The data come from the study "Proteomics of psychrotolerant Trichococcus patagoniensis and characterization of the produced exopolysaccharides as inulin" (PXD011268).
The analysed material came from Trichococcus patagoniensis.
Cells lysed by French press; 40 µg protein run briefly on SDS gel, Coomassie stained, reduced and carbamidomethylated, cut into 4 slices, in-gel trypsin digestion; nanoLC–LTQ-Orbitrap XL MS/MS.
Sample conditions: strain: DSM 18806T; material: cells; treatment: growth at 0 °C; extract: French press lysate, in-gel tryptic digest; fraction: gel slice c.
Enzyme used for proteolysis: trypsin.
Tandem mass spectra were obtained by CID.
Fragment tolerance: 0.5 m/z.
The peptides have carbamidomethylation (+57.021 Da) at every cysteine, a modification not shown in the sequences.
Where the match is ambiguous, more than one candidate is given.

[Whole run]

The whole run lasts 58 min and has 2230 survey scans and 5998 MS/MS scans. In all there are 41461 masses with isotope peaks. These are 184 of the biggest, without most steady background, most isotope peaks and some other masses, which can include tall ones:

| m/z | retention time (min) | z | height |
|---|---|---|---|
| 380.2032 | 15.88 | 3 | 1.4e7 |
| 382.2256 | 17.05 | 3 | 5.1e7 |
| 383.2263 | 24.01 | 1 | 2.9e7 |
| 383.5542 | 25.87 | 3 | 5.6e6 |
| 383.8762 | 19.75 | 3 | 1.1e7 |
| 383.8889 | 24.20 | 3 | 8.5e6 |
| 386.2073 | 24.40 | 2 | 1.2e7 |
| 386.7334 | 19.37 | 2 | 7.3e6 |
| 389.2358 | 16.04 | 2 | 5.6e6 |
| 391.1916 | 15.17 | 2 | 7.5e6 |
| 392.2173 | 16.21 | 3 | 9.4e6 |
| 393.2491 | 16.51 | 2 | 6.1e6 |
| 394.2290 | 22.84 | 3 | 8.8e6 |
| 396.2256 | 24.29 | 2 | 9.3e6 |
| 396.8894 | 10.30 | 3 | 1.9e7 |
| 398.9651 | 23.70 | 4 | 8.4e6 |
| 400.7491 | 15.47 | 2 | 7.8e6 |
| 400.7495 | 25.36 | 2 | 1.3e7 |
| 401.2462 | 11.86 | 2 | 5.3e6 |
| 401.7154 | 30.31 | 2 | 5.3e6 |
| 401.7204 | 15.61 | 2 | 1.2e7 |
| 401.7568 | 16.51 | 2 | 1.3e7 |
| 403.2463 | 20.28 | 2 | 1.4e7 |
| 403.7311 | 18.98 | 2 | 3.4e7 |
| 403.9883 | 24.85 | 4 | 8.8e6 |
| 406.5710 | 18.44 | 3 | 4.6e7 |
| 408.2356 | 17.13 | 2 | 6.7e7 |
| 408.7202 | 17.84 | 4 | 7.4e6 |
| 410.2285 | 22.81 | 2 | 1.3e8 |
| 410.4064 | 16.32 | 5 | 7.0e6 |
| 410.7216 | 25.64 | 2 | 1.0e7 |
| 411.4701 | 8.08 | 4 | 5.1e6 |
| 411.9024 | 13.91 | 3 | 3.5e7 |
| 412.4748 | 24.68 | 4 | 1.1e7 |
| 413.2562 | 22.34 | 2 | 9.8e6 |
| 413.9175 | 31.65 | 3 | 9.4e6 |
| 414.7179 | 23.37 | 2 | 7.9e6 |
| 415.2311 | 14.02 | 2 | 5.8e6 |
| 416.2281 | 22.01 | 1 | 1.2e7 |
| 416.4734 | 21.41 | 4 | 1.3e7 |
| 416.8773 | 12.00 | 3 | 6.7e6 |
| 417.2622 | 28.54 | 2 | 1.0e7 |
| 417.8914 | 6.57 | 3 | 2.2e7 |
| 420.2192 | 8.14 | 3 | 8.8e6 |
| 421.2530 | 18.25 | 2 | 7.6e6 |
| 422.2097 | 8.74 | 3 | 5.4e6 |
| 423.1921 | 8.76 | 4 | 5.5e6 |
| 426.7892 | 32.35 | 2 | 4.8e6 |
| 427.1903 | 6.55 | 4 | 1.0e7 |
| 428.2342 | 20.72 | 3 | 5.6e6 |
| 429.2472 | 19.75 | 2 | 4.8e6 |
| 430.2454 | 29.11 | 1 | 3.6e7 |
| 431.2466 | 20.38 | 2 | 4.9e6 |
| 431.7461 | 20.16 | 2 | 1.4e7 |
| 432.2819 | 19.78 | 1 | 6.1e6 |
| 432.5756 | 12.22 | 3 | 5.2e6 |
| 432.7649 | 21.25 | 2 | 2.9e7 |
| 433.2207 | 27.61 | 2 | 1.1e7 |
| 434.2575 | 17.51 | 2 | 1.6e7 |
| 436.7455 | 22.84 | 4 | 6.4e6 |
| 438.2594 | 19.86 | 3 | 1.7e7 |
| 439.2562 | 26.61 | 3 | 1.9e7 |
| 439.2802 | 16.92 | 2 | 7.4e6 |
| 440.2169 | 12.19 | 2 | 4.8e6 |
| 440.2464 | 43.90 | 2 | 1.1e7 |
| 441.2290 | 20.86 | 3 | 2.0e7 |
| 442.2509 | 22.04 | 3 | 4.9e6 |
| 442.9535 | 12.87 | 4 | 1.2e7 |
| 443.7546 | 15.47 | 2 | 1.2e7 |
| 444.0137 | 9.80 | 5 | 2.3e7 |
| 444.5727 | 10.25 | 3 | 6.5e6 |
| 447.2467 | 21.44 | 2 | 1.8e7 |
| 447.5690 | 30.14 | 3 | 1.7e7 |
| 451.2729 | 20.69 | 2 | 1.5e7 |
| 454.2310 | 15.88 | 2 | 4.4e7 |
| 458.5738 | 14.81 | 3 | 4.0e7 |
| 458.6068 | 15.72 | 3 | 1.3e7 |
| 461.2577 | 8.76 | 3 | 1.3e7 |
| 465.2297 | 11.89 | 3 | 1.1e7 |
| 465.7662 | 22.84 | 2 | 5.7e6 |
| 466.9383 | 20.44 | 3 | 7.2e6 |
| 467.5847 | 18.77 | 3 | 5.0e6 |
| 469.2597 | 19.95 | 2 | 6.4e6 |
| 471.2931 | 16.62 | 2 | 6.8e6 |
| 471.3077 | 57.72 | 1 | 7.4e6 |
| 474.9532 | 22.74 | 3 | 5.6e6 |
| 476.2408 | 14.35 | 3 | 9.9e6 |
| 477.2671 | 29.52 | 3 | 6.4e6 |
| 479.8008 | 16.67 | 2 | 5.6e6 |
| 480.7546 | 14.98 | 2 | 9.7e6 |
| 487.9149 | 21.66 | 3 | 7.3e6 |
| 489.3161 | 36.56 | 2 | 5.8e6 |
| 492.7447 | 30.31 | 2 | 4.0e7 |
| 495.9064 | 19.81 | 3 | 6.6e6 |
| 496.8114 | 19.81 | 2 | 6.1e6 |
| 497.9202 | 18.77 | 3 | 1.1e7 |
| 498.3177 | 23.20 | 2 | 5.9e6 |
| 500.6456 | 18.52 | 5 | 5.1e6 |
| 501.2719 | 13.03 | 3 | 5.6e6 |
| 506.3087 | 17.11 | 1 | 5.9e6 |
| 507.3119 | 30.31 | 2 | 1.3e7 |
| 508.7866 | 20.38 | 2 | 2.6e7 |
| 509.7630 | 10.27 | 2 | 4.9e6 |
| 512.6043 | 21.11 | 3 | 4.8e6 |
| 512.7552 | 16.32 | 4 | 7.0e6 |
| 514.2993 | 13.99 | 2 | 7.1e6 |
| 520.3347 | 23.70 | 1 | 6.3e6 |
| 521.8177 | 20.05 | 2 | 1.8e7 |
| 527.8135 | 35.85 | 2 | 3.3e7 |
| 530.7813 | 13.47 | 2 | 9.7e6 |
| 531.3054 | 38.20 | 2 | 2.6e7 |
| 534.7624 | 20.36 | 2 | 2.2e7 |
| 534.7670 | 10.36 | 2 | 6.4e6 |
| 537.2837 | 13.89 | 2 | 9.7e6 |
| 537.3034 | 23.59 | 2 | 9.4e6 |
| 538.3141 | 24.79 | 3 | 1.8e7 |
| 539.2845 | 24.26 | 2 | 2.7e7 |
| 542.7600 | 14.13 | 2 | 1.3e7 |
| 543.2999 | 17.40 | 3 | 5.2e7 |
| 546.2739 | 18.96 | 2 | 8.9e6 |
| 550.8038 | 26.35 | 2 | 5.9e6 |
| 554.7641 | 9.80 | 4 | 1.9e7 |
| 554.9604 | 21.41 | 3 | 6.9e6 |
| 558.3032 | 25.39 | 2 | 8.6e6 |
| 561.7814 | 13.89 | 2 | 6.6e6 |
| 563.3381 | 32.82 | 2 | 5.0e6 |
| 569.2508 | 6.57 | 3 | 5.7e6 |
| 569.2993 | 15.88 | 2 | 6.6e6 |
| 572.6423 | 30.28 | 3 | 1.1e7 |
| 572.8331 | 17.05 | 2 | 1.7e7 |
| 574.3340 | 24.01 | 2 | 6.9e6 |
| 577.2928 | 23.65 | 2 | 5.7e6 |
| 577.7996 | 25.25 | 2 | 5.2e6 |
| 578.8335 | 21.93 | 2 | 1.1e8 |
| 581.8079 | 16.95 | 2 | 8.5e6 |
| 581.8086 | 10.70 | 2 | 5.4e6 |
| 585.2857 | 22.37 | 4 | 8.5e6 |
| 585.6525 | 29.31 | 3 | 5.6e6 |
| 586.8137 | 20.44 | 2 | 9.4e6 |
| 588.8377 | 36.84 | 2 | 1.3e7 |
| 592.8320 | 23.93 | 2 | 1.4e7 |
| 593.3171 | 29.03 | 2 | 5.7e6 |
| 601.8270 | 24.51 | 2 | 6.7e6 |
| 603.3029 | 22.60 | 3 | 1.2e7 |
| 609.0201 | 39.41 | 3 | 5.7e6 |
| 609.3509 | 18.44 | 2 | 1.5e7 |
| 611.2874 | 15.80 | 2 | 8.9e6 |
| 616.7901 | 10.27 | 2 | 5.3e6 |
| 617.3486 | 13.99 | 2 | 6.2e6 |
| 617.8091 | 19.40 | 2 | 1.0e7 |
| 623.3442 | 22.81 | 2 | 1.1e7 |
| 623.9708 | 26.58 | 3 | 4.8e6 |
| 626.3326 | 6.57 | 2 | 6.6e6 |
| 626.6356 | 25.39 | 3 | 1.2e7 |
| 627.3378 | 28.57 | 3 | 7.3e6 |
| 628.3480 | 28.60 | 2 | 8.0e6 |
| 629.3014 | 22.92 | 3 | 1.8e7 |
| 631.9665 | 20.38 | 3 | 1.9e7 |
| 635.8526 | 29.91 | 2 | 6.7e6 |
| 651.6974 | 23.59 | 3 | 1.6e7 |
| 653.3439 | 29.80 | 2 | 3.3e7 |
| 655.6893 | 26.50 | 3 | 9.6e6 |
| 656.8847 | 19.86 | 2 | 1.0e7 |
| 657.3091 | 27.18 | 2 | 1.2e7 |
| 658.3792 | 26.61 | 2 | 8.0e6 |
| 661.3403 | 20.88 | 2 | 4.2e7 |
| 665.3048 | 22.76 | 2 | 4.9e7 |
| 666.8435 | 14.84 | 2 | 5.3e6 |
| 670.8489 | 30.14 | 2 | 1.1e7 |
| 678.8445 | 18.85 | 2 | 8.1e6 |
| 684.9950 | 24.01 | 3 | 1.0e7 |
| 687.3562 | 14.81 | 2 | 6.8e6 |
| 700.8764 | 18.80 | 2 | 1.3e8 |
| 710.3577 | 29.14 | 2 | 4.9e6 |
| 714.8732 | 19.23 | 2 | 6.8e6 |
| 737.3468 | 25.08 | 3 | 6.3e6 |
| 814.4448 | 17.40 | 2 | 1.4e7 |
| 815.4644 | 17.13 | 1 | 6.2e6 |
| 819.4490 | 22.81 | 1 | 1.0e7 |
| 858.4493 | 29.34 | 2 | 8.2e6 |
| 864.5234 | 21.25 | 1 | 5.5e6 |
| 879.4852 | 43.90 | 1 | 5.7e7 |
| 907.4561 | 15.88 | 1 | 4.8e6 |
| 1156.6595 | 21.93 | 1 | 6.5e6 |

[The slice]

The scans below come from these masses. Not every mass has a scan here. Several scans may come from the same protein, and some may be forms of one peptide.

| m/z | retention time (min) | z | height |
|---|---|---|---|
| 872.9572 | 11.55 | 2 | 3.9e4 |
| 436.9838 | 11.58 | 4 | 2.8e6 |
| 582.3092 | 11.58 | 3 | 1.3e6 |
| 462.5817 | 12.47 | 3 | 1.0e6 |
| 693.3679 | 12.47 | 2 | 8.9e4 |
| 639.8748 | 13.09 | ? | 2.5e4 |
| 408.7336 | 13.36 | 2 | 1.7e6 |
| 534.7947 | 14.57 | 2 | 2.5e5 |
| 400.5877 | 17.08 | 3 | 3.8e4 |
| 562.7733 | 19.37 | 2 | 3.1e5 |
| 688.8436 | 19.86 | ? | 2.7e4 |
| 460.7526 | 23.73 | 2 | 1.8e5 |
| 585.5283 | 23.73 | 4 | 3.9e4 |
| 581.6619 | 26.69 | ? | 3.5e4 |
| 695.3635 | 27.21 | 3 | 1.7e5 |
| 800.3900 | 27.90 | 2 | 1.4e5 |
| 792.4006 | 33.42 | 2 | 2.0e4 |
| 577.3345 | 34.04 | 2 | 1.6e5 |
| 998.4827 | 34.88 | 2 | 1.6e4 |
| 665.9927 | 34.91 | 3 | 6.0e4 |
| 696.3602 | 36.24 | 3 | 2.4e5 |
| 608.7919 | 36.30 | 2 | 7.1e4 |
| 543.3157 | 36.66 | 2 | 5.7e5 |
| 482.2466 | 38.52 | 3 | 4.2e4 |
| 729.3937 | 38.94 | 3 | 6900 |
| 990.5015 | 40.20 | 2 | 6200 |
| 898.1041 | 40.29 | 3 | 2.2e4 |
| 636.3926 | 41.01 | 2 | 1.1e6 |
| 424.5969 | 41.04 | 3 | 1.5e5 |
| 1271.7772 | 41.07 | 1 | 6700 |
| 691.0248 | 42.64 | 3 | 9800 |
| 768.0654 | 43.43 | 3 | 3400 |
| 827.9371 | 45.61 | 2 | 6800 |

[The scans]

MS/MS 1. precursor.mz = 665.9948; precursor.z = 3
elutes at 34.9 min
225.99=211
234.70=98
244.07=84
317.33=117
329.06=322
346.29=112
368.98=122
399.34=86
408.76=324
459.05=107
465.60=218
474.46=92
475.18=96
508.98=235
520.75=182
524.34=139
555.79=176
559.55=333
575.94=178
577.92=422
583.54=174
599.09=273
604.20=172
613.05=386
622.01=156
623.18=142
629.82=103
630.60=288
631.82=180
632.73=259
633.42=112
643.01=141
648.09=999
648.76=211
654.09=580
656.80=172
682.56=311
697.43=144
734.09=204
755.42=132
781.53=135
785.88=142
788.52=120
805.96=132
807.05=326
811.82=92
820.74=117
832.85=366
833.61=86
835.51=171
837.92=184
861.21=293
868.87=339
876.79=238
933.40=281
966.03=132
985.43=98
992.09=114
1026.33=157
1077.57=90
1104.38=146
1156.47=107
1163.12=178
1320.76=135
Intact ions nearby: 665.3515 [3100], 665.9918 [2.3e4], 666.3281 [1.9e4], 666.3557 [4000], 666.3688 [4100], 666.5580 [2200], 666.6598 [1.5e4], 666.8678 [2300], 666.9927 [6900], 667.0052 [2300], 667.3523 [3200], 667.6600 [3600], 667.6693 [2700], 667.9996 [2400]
Matched peaks:
633.42,y5
317.33,y5++
820.74,y14++
933.40,b8
682.56,b12++
868.87,b15++
329.06,a3
Best candidate: IQDDSFLNTEVTPEM[Oxidation]LK (prob. 90%)

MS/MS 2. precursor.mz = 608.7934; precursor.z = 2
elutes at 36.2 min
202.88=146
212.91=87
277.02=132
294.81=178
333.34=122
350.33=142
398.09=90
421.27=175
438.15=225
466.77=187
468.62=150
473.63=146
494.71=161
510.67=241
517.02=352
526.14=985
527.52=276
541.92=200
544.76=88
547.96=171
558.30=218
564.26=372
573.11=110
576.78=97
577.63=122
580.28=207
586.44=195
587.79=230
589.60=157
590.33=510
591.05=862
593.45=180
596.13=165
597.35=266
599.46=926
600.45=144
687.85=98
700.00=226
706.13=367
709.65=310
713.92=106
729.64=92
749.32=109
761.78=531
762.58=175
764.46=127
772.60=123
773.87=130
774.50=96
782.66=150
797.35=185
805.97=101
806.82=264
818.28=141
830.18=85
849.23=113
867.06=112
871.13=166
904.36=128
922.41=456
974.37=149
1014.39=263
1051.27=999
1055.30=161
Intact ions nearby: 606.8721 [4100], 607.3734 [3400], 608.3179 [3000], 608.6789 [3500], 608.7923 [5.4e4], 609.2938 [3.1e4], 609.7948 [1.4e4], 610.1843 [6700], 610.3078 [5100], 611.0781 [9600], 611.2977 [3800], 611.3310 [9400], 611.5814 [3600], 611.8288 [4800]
Matched peaks:
294.81,y2
1014.39,y8
558.30,y9++
202.88,b2
706.13,b6
922.41,b8
1051.27,b9
526.14,b9++
277.02,y2-H2O
849.23,y7-H2O
904.36,b8-H2O
599.46,parent-H2O++
Best candidate: TTFKDISEEF (prob. 99%)

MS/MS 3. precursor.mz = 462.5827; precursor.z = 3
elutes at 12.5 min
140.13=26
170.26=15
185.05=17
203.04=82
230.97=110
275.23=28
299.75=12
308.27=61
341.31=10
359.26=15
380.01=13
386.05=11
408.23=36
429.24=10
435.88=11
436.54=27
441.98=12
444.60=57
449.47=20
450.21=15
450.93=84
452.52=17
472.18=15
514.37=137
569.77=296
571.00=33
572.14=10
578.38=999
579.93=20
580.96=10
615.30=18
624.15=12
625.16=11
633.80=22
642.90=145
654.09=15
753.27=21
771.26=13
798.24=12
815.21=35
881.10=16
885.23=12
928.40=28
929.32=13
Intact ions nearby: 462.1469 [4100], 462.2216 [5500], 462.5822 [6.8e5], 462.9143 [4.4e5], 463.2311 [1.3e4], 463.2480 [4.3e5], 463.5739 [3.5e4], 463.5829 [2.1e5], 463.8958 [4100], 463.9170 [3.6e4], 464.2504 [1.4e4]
Matched peaks:
275.23,y2
308.27,y5++
815.21,y7
408.23,y7++
928.40,y8
514.37,y9++
578.38,y10++
642.90,y11++
230.97,b2
633.80,y11-H2O++
753.27,b7-H2O
203.04,a2
569.77,y10-NH3++ or y10-H2O++
929.32,y8 iso1
Best candidate: TEQVIAENPEKK (prob. 99%)

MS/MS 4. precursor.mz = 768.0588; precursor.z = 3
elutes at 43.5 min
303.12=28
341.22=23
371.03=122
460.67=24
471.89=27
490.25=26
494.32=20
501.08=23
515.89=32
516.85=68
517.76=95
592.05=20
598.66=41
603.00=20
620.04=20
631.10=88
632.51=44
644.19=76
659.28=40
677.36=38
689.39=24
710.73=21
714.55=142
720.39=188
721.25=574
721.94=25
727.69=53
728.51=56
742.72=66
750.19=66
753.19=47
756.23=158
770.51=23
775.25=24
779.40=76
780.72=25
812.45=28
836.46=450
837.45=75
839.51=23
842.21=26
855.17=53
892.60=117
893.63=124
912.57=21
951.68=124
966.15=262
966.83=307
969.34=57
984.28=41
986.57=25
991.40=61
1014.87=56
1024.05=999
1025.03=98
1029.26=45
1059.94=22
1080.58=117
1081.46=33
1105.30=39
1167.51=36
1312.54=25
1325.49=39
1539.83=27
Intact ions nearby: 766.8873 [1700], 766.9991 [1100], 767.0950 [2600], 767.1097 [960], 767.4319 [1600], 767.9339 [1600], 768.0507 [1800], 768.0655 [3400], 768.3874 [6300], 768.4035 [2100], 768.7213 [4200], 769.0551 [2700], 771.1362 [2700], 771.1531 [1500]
Matched peaks:
303.12,y2
516.85,y9++
779.40,y13++
836.46,y14++
892.60,y15++
966.83,y16++
1024.05,y17++
1080.58,y18++
371.03,b4
631.10,b6
Best candidate: AAIDFLNNTFYNVQTTADRK (prob. 99%)

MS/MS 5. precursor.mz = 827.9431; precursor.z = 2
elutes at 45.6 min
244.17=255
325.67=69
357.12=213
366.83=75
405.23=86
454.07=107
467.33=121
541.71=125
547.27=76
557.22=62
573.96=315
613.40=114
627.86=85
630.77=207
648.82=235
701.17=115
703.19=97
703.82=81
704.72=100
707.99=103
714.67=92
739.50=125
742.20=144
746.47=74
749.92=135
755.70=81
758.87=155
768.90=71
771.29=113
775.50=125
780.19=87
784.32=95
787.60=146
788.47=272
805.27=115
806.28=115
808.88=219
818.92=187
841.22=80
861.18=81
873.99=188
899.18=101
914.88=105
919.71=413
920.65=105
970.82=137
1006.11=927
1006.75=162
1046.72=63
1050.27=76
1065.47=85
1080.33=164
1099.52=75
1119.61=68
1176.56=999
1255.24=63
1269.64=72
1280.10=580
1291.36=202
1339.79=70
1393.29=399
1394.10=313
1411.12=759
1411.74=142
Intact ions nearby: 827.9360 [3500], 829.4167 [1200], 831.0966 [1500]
Matched peaks:
244.17,y2
357.12,y3
557.22,y5
805.27,y7
919.71,y8
1006.11,y9
1119.61,y10
1176.56,y11
1291.36,y12
746.47,y14++
1411.74,b13
1080.33,b10-H2O
818.92,parent-H2O++
920.65,y8 iso1
Best candidate: YSLDGISNTFSIIPK (prob. 99%)

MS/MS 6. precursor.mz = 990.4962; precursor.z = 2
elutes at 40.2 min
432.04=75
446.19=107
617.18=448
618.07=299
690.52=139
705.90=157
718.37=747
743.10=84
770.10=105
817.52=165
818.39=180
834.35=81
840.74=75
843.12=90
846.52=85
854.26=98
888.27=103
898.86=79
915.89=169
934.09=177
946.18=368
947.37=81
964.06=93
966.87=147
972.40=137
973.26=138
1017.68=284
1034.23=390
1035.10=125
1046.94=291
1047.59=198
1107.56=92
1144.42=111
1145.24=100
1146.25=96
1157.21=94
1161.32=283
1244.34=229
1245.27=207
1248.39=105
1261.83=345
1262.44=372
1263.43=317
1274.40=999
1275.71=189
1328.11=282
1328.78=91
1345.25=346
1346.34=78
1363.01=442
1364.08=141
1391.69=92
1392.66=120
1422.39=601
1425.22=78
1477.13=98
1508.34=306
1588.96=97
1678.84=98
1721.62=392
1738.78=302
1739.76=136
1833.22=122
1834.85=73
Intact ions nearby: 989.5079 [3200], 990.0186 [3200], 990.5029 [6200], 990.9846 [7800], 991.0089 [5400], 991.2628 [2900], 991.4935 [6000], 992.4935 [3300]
Matched peaks:
617.18,y5
718.37,y6
946.18,y8
1047.59,y9
1161.32,y10
1274.40,y11
1508.34,y13
1738.78,y15
934.09,y16++
705.90,b6
1034.23,b9
1262.44,b11
1144.42,y10-NH3
1721.62,y15-NH3
1244.34,b11-H2O
947.37,y8 iso1
1035.10,b9 iso1
1245.27,b11-H2O iso1
1263.43,b11 iso1
1739.76,y15 iso1
Best candidate: IQDDSFLNTEVTPEMLK (prob. 99%)

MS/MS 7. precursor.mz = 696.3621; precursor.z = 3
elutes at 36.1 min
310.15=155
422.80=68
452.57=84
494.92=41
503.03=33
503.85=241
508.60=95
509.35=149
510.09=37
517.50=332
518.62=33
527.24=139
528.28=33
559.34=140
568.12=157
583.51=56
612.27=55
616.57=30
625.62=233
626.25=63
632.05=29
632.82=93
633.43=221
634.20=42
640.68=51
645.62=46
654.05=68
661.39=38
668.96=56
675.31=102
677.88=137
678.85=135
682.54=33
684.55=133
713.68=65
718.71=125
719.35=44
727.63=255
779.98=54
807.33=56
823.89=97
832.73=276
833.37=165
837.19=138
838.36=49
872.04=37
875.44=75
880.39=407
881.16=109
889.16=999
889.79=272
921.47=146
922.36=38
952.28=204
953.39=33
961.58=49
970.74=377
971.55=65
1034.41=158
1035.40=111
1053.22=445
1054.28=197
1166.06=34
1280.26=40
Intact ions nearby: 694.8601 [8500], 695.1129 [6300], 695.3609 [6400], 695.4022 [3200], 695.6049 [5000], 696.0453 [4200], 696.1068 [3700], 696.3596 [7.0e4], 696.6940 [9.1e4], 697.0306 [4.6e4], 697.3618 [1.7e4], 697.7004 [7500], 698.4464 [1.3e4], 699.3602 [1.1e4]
Matched peaks:
310.15,y2
633.43,y5
837.19,y7
952.28,y8
1053.22,y9
527.24,y9++
612.27,y11++
640.68,y12++
807.33,b8
921.47,b10
1034.41,b11
517.50,b11++
568.12,b12++
625.62,b13++
727.63,b15++
832.73,b17++
889.16,b18++
970.74,b19++
508.60,b11-H2O++
559.34,b12-H2O++
718.71,b15-H2O++
823.89,b17-H2O++
880.39,b18-H2O++
452.57,b10-NH3++ or b10-H2O++
838.36,y7 iso1
922.36,b10 iso1
953.39,y8 iso1
1035.40,b11 iso1
1054.28,y9 iso1
Best candidate: TNHNGGILGGITDGM[Oxidation]PIIYK (prob. 99%)

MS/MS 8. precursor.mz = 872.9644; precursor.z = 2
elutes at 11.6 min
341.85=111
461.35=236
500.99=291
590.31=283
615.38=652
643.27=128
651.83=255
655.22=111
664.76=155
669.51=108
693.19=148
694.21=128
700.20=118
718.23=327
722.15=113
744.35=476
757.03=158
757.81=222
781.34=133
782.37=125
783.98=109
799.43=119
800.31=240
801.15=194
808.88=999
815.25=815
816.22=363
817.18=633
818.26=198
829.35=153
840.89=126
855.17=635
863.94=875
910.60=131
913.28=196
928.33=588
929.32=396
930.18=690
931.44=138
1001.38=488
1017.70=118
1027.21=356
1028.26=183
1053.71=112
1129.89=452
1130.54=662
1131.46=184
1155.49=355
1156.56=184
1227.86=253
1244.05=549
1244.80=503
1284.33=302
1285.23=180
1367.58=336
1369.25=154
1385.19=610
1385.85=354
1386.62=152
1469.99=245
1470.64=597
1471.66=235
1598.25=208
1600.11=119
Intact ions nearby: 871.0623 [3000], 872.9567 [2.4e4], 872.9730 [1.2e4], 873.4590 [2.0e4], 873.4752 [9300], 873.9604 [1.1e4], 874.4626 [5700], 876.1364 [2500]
Compared with scan 3, the neutral mass is about 359.19 Da heavier. The peaks in common include that scan's y7 and y8. Moved by the same mass: scan 3's b2 to 590.31 (b6 here).
Matched peaks:
500.99,y4
615.38,y5
744.35,y6
815.25,y7
928.33,y8
1027.21,y9
1155.49,y10
1284.33,y11
1385.85,y12
693.19,y12++
829.35,y15++
461.35,b5
590.31,b6
718.23,b7
817.18,b8
930.18,b9
1001.38,b10
1130.54,b11
1470.64,b14
341.85,b4-H2O
700.20,b7-H2O
913.28,b9-NH3
863.94,parent-H2O++
816.22,y7 iso1
818.26,b8 iso1
929.32,y8 iso1
1028.26,y9 iso1
1131.46,b11 iso1
1156.56,y10 iso1
1285.23,y11 iso1
1471.66,b14 iso1
Best candidate: SGSKTEQVIAENPEKK (prob. 99%)

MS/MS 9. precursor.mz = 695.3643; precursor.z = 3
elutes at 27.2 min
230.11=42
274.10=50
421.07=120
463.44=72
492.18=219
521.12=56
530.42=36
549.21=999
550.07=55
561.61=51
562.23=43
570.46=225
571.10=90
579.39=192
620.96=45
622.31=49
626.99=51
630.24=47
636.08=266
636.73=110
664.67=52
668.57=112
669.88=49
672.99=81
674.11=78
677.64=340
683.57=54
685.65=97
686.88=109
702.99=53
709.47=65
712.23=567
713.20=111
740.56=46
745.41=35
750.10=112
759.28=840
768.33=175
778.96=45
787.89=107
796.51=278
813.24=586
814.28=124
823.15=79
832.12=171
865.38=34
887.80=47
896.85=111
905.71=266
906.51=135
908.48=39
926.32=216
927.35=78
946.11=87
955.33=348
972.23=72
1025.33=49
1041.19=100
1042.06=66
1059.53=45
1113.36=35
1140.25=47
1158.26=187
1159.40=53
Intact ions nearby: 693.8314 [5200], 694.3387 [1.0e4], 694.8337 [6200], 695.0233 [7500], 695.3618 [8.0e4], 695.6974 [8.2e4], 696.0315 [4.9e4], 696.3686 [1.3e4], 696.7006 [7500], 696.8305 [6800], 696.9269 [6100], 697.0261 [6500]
Matched peaks:
274.10,y2
421.07,y3
492.18,y4
549.21,y5
712.23,y6
813.24,y7
926.32,y8
1025.33,y9
972.23,b10
1059.53,b11
636.08,b13++
686.88,b14++
768.33,b15++
832.12,b17++
955.33,b19++
521.12,b11-H2O++
677.64,b14-H2O++
759.28,b15-H2O++
787.89,b16-H2O++
896.85,b18-H2O++
905.71,b18++ or y17-H2O++
550.07,y5 iso1
713.20,y6 iso1
814.28,y7 iso1
927.35,y8 iso1
Best candidate: AAITKEGSDVSVITYGAM[Oxidation]VR (prob. 99%)

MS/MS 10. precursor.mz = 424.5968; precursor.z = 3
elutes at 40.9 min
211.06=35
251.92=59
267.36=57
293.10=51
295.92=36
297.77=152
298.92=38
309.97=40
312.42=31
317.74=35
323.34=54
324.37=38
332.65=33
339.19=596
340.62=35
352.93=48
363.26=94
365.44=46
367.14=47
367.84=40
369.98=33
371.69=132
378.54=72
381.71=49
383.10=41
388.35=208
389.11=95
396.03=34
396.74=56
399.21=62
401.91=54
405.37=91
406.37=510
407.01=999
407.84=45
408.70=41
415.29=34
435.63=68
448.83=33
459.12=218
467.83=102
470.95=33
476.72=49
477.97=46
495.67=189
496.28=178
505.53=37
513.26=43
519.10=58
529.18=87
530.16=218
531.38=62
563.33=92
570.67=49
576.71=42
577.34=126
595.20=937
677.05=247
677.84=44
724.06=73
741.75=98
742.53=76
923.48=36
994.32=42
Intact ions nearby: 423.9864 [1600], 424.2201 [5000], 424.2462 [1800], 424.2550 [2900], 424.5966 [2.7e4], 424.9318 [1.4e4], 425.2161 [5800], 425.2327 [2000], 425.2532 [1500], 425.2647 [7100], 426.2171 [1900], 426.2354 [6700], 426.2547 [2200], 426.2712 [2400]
Matched peaks:
459.12,y5
530.16,y6
677.05,y7
339.19,y7++
388.35,y8++
529.18,y11++
383.10,b4
496.28,b5
595.20,b6
371.69,b7++
407.01,b8++
563.33,b12++
Best candidate: ITAPLVFAGAIAK (prob. 99%)

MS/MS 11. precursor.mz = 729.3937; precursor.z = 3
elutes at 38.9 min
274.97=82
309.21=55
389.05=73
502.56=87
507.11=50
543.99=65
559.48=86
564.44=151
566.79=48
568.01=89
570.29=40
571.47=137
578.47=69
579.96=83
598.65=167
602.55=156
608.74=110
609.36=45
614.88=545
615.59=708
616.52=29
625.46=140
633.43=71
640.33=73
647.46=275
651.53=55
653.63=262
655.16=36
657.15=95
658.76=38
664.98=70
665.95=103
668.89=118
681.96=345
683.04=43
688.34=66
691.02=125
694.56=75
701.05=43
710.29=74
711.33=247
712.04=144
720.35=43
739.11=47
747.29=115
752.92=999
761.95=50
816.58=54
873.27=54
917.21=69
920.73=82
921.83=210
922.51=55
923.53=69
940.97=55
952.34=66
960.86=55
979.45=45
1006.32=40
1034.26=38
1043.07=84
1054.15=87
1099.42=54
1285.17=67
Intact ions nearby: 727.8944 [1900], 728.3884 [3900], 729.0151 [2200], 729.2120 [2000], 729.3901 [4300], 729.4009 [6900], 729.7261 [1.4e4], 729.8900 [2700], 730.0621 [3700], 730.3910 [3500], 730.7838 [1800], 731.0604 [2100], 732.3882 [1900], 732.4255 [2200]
Matched peaks:
640.33,y6
668.89,y13++
752.92,y15++
502.56,y15+++
921.83,y18++
614.88,y18+++
979.45,y19++
653.63,y19+++
Best candidate: DLDPLQPAVVNIGTLHAGEAR (prob. 98%)

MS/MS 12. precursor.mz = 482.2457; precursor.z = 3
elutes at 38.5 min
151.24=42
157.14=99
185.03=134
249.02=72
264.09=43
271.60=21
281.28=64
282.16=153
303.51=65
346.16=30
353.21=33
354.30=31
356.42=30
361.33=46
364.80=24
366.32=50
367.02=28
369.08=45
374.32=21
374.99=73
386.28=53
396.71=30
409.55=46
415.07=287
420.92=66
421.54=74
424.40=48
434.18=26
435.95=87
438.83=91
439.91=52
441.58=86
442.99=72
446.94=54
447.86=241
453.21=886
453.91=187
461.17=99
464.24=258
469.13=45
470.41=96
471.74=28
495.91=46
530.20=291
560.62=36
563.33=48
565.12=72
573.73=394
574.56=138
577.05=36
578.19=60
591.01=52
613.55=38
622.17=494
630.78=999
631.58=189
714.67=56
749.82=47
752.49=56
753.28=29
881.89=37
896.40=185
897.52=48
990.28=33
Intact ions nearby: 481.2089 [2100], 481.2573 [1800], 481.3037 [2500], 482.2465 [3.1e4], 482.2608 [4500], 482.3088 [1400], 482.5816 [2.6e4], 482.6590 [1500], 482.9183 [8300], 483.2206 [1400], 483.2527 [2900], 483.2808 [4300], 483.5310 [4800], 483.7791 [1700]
Matched peaks:
563.33,y4
896.40,y7
530.20,y8++
573.73,y9++
630.78,y10++
453.21,y11+++
185.03,b2
386.28,b4
441.58,b8++
415.07,y10-H2O+++
157.14,a2 or y1-H2O
282.16,b3-NH3 or y4++
622.17,y10-H2O++ or y10-NH3++
897.52,y7 iso1
Best candidate: SPNSYFGELFKR (prob. 99%)

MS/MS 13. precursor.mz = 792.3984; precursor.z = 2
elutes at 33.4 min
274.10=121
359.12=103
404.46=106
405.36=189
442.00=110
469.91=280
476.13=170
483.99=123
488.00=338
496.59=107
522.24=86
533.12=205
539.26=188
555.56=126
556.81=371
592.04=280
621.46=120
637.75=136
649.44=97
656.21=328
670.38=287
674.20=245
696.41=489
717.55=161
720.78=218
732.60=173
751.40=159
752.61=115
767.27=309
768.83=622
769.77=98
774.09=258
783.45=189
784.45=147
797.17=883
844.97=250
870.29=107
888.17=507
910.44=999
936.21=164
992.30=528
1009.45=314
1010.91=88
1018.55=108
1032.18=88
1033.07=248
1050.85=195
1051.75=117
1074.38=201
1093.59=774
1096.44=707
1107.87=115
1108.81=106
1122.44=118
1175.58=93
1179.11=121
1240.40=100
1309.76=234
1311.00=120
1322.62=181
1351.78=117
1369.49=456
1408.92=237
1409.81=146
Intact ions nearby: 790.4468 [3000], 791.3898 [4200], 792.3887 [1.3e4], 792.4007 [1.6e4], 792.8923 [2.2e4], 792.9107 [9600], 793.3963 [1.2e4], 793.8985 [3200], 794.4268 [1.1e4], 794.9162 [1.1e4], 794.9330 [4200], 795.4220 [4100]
Matched peaks:
476.13,y4
533.12,y5
696.41,y6
797.17,y7
910.44,y8
1009.45,y9
1096.44,y10
488.00,b5
674.20,b7
888.17,b9
870.29,b9-H2O
274.10,y2 or b3
656.21,b7-H2O or y12++
783.45,parent-H2O++
Best candidate: EGSDVSVITYGAMVR (prob. 99%)

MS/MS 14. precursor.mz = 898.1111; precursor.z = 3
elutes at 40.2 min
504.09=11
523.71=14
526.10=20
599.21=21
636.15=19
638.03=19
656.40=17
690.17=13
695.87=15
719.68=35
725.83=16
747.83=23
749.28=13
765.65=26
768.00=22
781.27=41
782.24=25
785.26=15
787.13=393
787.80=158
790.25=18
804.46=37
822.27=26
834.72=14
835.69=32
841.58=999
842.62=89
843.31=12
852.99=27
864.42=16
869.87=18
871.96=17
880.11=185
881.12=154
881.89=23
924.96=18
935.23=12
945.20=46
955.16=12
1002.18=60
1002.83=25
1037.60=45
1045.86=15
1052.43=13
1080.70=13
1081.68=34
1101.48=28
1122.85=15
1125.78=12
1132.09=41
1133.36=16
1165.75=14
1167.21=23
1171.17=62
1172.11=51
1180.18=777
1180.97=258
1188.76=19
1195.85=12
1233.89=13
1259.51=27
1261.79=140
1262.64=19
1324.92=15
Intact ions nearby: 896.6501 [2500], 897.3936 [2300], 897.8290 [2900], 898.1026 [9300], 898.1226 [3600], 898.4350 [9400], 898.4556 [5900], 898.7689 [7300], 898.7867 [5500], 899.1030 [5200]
Matched peaks:
1101.48,y10
945.20,y17++
1002.18,y18++
1037.60,y19++
1180.18,y22++
787.13,y22+++
1261.79,y23++
841.58,y23+++
804.46,b8
852.99,b16++
1167.21,b22++
1259.51,b24++
1171.17,y22-H2O++
787.80,b15-H2O++ or b15-NH3++
Best candidate: GIYPTSANFSTDLHSIGQSIQDGQR (prob. 99%)

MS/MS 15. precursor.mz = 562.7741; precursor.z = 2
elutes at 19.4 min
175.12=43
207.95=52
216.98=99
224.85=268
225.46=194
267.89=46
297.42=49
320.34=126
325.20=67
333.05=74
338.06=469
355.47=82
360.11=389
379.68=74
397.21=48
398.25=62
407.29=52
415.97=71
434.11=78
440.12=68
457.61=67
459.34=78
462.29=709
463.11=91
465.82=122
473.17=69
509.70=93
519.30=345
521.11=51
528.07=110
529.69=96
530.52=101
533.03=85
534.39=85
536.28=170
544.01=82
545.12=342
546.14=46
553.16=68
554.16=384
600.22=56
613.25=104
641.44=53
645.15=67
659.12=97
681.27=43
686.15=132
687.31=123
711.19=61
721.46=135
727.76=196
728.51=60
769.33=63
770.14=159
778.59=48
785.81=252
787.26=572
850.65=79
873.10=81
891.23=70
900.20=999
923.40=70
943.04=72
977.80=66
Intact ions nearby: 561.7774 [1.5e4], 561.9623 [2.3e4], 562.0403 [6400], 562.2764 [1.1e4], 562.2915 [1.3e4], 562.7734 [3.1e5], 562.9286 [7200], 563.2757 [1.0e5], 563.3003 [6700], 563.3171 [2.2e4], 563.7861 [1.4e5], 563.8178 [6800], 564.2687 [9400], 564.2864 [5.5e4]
Matched peaks:
397.21,y3
659.12,y5
787.26,y6
900.20,y7
519.30,y8++
224.85,b2
338.06,b3
613.25,b5
891.23,b7
216.98,y2-NH3
769.33,y6-H2O
770.14,y6-NH3
711.19,b6-NH3
Best candidate: SHIQFDYSK (prob. 99%)

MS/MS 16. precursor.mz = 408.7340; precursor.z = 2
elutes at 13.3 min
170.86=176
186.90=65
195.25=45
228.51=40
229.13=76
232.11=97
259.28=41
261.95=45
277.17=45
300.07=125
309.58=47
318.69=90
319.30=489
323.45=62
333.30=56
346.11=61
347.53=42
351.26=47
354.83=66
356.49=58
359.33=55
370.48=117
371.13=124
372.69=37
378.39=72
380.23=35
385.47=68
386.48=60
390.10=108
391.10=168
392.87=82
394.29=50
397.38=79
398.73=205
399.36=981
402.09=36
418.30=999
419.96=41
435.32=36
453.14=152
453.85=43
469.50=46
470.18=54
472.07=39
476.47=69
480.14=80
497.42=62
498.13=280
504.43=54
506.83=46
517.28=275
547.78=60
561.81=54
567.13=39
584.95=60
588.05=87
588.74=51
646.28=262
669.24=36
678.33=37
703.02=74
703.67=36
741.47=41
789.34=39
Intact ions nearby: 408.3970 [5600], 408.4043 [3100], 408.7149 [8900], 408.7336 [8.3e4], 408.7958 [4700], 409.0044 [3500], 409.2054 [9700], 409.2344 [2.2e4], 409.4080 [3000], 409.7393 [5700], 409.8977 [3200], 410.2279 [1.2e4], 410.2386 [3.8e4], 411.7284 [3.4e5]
Matched peaks:
232.11,y2
319.30,y3
418.30,y4
517.28,y5
646.28,y6
170.86,b2
300.07,b3
498.13,b5
480.14,b5-H2O
371.13,a4
Best candidate: LGEVVSGR (prob. 99%)

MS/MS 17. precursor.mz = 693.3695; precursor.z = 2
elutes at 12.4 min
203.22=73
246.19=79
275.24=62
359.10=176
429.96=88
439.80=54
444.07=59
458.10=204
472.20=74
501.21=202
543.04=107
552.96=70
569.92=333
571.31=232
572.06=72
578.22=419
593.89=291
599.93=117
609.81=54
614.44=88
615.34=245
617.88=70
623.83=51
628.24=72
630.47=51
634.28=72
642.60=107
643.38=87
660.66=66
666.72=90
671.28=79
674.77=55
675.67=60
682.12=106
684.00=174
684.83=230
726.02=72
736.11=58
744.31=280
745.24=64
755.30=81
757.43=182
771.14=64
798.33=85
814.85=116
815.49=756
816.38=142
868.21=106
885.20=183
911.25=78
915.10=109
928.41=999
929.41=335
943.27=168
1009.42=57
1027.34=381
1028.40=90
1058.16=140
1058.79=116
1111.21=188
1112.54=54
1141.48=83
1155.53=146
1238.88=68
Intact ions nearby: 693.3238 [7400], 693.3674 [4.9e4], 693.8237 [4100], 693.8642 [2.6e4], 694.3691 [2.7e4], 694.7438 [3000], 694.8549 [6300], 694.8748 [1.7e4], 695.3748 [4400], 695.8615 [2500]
Same neutral mass as scan 3, in a different charge state and at about the same time. Shared peaks include scan 3's y2, y7, y8 and y10++.
Matched peaks:
275.24,y2
501.21,y4
615.34,y5
744.31,y6
815.49,y7
928.41,y8
1027.34,y9
1155.53,y10
578.22,y10++
359.10,b3
458.10,b4
571.31,b5
771.14,b7
885.20,b8
1111.21,b10
798.33,y7-NH3
911.25,y8-NH3
1009.42,y9-H2O
868.21,b8-NH3
745.24,y6 iso1
816.38,y7 iso1
929.41,y8 iso1
1028.40,y9 iso1
Best candidate: TEQVIAENPEKK (prob. 99%)

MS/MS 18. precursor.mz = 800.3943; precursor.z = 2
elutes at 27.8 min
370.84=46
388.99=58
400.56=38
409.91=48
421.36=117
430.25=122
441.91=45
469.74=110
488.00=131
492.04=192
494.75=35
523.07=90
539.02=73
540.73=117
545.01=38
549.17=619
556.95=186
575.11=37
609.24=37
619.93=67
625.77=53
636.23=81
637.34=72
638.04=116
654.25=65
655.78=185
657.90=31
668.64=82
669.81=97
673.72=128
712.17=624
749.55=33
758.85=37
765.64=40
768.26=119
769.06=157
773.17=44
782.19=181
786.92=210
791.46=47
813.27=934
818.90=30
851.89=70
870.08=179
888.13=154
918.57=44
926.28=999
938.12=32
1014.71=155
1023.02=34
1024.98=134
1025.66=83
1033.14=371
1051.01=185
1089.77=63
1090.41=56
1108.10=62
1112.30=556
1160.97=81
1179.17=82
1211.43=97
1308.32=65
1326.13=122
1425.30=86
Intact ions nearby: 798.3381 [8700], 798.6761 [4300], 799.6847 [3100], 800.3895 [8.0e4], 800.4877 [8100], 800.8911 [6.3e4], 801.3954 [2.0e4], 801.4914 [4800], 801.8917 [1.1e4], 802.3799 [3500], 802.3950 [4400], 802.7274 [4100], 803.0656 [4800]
Compared with scan 13, the neutral mass is about 15.99 Da heavier. Shared peaks include that scan's b5 and b9. Shifted by that mass: scan 13's y4 to 492.04, y5 to 549.17, y6 to 712.17, y7 to 813.27, y8 to 926.28.
Matched peaks:
492.04,y4
549.17,y5
712.17,y6
813.27,y7
926.28,y8
1112.30,y10
1211.43,y11
388.99,b4
488.00,b5
575.11,b6
888.13,b9
1179.17,b12
1425.30,b14
370.84,b4-H2O
556.95,b6-H2O
769.06,b8-H2O
870.08,b9-H2O
1033.14,b10-H2O
1090.41,b11-H2O
Best candidate: EGSDVSVITYGAM[Oxidation]VR (prob. 99%)

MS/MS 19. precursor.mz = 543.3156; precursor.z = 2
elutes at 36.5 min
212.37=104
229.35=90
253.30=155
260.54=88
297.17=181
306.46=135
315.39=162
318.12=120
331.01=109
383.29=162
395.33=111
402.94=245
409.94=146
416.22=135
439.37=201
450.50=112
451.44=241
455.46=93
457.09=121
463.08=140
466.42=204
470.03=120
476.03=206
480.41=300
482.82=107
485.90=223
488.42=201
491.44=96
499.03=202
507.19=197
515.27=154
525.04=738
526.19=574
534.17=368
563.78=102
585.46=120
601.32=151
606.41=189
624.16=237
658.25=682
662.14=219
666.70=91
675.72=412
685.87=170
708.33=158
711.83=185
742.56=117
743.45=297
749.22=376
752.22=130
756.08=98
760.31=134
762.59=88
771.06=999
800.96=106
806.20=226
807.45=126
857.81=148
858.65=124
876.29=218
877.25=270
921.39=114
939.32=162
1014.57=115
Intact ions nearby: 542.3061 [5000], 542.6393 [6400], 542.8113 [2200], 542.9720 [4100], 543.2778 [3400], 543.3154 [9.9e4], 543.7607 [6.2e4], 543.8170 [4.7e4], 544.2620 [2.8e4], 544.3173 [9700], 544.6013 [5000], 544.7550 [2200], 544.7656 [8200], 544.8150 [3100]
Matched peaks:
601.32,y5
658.25,y6
771.06,y7
1014.57,y9
939.32,b9
409.94,b4-H2O
921.39,b9-H2O
534.17,parent-H2O++
Best candidate: ADQIGIDLLK (prob. 99%)

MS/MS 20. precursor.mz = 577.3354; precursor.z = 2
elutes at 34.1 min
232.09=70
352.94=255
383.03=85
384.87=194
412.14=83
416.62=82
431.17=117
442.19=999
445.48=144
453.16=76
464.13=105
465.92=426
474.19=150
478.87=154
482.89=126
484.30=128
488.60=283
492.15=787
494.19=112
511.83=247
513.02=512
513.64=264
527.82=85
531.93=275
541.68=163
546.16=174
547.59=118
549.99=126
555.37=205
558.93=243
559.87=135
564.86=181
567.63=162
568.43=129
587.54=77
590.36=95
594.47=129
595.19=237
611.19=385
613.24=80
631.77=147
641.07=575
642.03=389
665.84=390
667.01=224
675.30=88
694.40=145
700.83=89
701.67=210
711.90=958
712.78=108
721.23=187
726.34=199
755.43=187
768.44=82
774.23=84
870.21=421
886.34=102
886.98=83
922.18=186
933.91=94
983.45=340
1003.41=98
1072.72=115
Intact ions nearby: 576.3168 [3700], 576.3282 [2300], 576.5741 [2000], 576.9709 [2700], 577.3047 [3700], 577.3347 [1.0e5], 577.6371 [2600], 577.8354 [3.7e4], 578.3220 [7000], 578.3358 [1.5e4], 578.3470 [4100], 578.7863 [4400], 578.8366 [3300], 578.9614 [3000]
Matched peaks:
232.09,y2
442.19,y4
513.02,y5
870.21,y8
983.45,y9
492.15,y9++
541.68,y10++
641.07,b6
711.90,b7
922.18,b9
712.78,b7 iso1
Best candidate: AVLS[Formyl]LEAPIGR (prob. 90%)

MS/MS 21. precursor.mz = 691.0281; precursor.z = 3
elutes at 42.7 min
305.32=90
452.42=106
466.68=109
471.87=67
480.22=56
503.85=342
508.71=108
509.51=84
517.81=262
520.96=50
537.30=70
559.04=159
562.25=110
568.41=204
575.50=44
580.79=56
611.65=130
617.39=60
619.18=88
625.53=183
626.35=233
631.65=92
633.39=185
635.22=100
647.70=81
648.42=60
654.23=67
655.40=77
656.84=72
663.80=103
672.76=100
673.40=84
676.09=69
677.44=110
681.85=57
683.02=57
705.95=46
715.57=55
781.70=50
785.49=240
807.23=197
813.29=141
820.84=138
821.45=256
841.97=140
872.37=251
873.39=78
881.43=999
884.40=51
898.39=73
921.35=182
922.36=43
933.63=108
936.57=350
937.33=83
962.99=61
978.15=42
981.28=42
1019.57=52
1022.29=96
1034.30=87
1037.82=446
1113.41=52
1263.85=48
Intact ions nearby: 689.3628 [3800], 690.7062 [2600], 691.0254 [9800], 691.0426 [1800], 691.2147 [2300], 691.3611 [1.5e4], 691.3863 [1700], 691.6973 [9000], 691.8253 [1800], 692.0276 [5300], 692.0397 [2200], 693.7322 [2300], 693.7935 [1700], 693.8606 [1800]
Compared with scan 7, the neutral mass is about 16.00 Da lighter. The peaks in common include that scan's b8, b10, b11++, b12++ and y5. Shifted by that mass, divided by the ion's charge: scan 7's b18++ to 881.43, b19++ to 962.99, y7 to 821.45, y8 to 936.57.
Matched peaks:
633.39,y5
821.45,y7
936.57,y8
1037.82,y9
807.23,b8
921.35,b10
517.81,b11++
568.41,b12++
654.23,b14++
881.43,b18++
962.99,b19++
1019.57,y9-H2O
452.42,b10-H2O++
508.71,b11-H2O++
922.36,b10 iso1
Best candidate: TNHNGGILGGITDGMPIIYK (prob. 99%)

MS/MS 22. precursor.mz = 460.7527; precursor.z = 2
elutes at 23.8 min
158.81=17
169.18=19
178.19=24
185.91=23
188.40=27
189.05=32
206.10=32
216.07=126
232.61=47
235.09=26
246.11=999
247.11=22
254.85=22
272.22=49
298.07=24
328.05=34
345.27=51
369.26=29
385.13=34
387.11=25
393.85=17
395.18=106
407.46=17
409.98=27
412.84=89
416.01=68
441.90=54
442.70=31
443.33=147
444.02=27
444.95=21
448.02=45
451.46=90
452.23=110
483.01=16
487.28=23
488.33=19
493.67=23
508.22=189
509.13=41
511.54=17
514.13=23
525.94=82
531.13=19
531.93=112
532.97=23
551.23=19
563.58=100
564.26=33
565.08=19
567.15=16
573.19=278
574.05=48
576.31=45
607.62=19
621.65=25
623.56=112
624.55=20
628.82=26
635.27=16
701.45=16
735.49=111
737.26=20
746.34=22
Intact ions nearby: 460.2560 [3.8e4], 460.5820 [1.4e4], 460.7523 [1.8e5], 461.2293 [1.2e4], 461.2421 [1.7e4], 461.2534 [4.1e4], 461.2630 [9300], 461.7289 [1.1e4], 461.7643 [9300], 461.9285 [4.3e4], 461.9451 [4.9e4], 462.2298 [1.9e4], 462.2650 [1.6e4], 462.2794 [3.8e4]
Matched peaks:
395.18,y3
508.22,y4
735.49,y6
185.91,b2
746.34,b7
272.22,a3
451.46,parent-H2O++
Best candidate: GQNLLGYR (prob. 90%)

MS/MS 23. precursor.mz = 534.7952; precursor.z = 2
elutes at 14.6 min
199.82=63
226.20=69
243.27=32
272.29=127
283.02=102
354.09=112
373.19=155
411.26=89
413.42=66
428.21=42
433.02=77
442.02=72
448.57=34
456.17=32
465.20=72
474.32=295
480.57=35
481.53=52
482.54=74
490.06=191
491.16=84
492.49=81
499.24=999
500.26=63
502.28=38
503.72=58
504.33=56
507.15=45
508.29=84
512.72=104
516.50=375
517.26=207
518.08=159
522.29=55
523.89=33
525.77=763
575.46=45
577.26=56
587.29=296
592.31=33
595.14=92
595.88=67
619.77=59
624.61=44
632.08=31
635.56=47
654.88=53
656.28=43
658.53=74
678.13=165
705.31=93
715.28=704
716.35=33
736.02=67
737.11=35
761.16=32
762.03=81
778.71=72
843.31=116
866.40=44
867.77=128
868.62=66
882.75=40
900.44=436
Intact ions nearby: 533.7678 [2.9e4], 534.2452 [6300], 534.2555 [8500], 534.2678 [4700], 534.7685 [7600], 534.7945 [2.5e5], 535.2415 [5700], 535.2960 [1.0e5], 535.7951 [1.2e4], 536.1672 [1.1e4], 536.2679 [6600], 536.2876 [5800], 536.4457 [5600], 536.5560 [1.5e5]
Matched peaks:
272.29,y2
373.19,y3
474.32,y4
587.29,y5
715.28,y7
843.31,y8
900.44,y9
499.24,y10++
226.20,b3
354.09,b4
411.26,b5
595.14,b7
456.17,y4-H2O
465.20,b6-NH3
577.26,b7-H2O
525.77,parent-H2O++
716.35,y7 iso1
Best candidate: APGQGALTTPR (prob. 99%)

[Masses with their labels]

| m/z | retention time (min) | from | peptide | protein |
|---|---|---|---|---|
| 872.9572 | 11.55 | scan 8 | SGSKTEQVIAENPEKK | 6-phosphogluconate dehydrogenase, decarboxylating (A0A2T5ILF1) |
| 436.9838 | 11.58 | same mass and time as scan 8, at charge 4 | SGSKTEQVIAENPEKK | 6-phosphogluconate dehydrogenase, decarboxylating (A0A2T5ILF1) |
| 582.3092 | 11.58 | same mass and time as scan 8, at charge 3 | SGSKTEQVIAENPEKK | 6-phosphogluconate dehydrogenase, decarboxylating (A0A2T5ILF1) |
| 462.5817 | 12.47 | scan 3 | TEQVIAENPEKK | 6-phosphogluconate dehydrogenase, decarboxylating (A0A2T5ILF1) |
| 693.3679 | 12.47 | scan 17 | TEQVIAENPEKK | 6-phosphogluconate dehydrogenase, decarboxylating (A0A2T5ILF1) |
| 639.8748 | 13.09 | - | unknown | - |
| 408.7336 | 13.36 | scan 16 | LGEVVSGR | S1 motif domain-containing protein (A0A2T5ILI3) |
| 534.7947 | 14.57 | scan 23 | APGQGALTTPR | aroC |
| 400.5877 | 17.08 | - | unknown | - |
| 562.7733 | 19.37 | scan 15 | SHIQFDYSK | pgi |
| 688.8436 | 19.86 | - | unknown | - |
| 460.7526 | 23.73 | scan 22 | GQNLLGYR | - |
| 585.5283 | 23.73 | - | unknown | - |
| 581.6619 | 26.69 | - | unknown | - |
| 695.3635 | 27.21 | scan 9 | AAITKEGSDVSVITYGAM[Oxidation]VR | Pyruvate dehydrogenase E1 component beta subunit (A0A2T5IRC7) |
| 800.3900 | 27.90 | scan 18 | EGSDVSVITYGAM[Oxidation]VR | Pyruvate dehydrogenase E1 component beta subunit (A0A2T5IRC7) |
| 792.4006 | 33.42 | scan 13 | EGSDVSVITYGAMVR | Pyruvate dehydrogenase E1 component beta subunit (A0A2T5IRC7) |
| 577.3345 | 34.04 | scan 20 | AVLS[Formyl]LEAPIGR | Pyruvate dehydrogenase E1 component beta subunit (A0A2T5IRC7) |
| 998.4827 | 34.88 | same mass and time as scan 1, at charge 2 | IQDDSFLNTEVTPEM[Oxidation]LK | aroC |
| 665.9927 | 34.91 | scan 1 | IQDDSFLNTEVTPEM[Oxidation]LK | aroC |
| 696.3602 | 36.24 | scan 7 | TNHNGGILGGITDGM[Oxidation]PIIYK | aroC |
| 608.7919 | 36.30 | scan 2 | TTFKDISEEF | RpiR family transcriptional regulator (A0A2T5IHF0) |
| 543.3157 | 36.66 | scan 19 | ADQIGIDLLK | Formate acetyltransferase (A0A2T5IKY9) |
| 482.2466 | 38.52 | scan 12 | SPNSYFGELFKR | RpiR family transcriptional regulator (A0A2T5IHF0) |
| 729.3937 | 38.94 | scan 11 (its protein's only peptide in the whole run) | DLDPLQPAVVNIGTLHAGEAR | Hippurate hydrolase (A0A2T5I8V3) (rests on one peptide) |
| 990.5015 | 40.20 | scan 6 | IQDDSFLNTEVTPEMLK | aroC |
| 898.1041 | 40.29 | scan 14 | GIYPTSANFSTDLHSIGQSIQDGQR | pgi |
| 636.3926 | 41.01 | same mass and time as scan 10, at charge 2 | ITAPLVFAGAIAK | aroC |
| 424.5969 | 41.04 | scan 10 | ITAPLVFAGAIAK | aroC |
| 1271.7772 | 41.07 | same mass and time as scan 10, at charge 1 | ITAPLVFAGAIAK | aroC |
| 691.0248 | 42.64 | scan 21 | TNHNGGILGGITDGMPIIYK | aroC |
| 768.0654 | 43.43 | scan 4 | AAIDFLNNTFYNVQTTADRK | pgi |
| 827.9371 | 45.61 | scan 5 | YSLDGISNTFSIIPK | Formate acetyltransferase (A0A2T5IKY9) |

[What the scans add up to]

- Scans 1, 6, 7, 10, 21 and 23: 4 peptides of Chorismate synthase (aroC, A0A2T5IN05). These scans cover residues 48-58, 130-142, 162-178 and 281-300 of its 365 residues.
- Scans 2 and 12: 2 peptides of RpiR family transcriptional regulator (C8U37_11412, A0A2T5IHF0). These scans cover residues 142-153 and 287-296 of its 296 residues.
- Scans 3, 8 and 17: 2 peptides of 6-phosphogluconate dehydrogenase, decarboxylating (C8U37_10721, A0A2T5ILF1). These scans cover residues 35-50 of its 478 residues.
- Scans 4, 14 and 15: 3 peptides of Glucose-6-phosphate isomerase (pgi, A0A2T5IJ61). These scans cover residues 2-10, 90-109 and 298-322 of its 448 residues.
- Scans 5 and 19: 2 peptides of Formate acetyltransferase (C8U37_10827, A0A2T5IKY9). These scans cover residues 561-570 and 646-660 of its 742 residues.
- Scans 9, 13, 18 and 20: 3 peptides of Pyruvate dehydrogenase E1 component beta subunit (C8U37_101218, A0A2T5IRC7). These scans cover residues 196-215 and 281-291 of its 325 residues.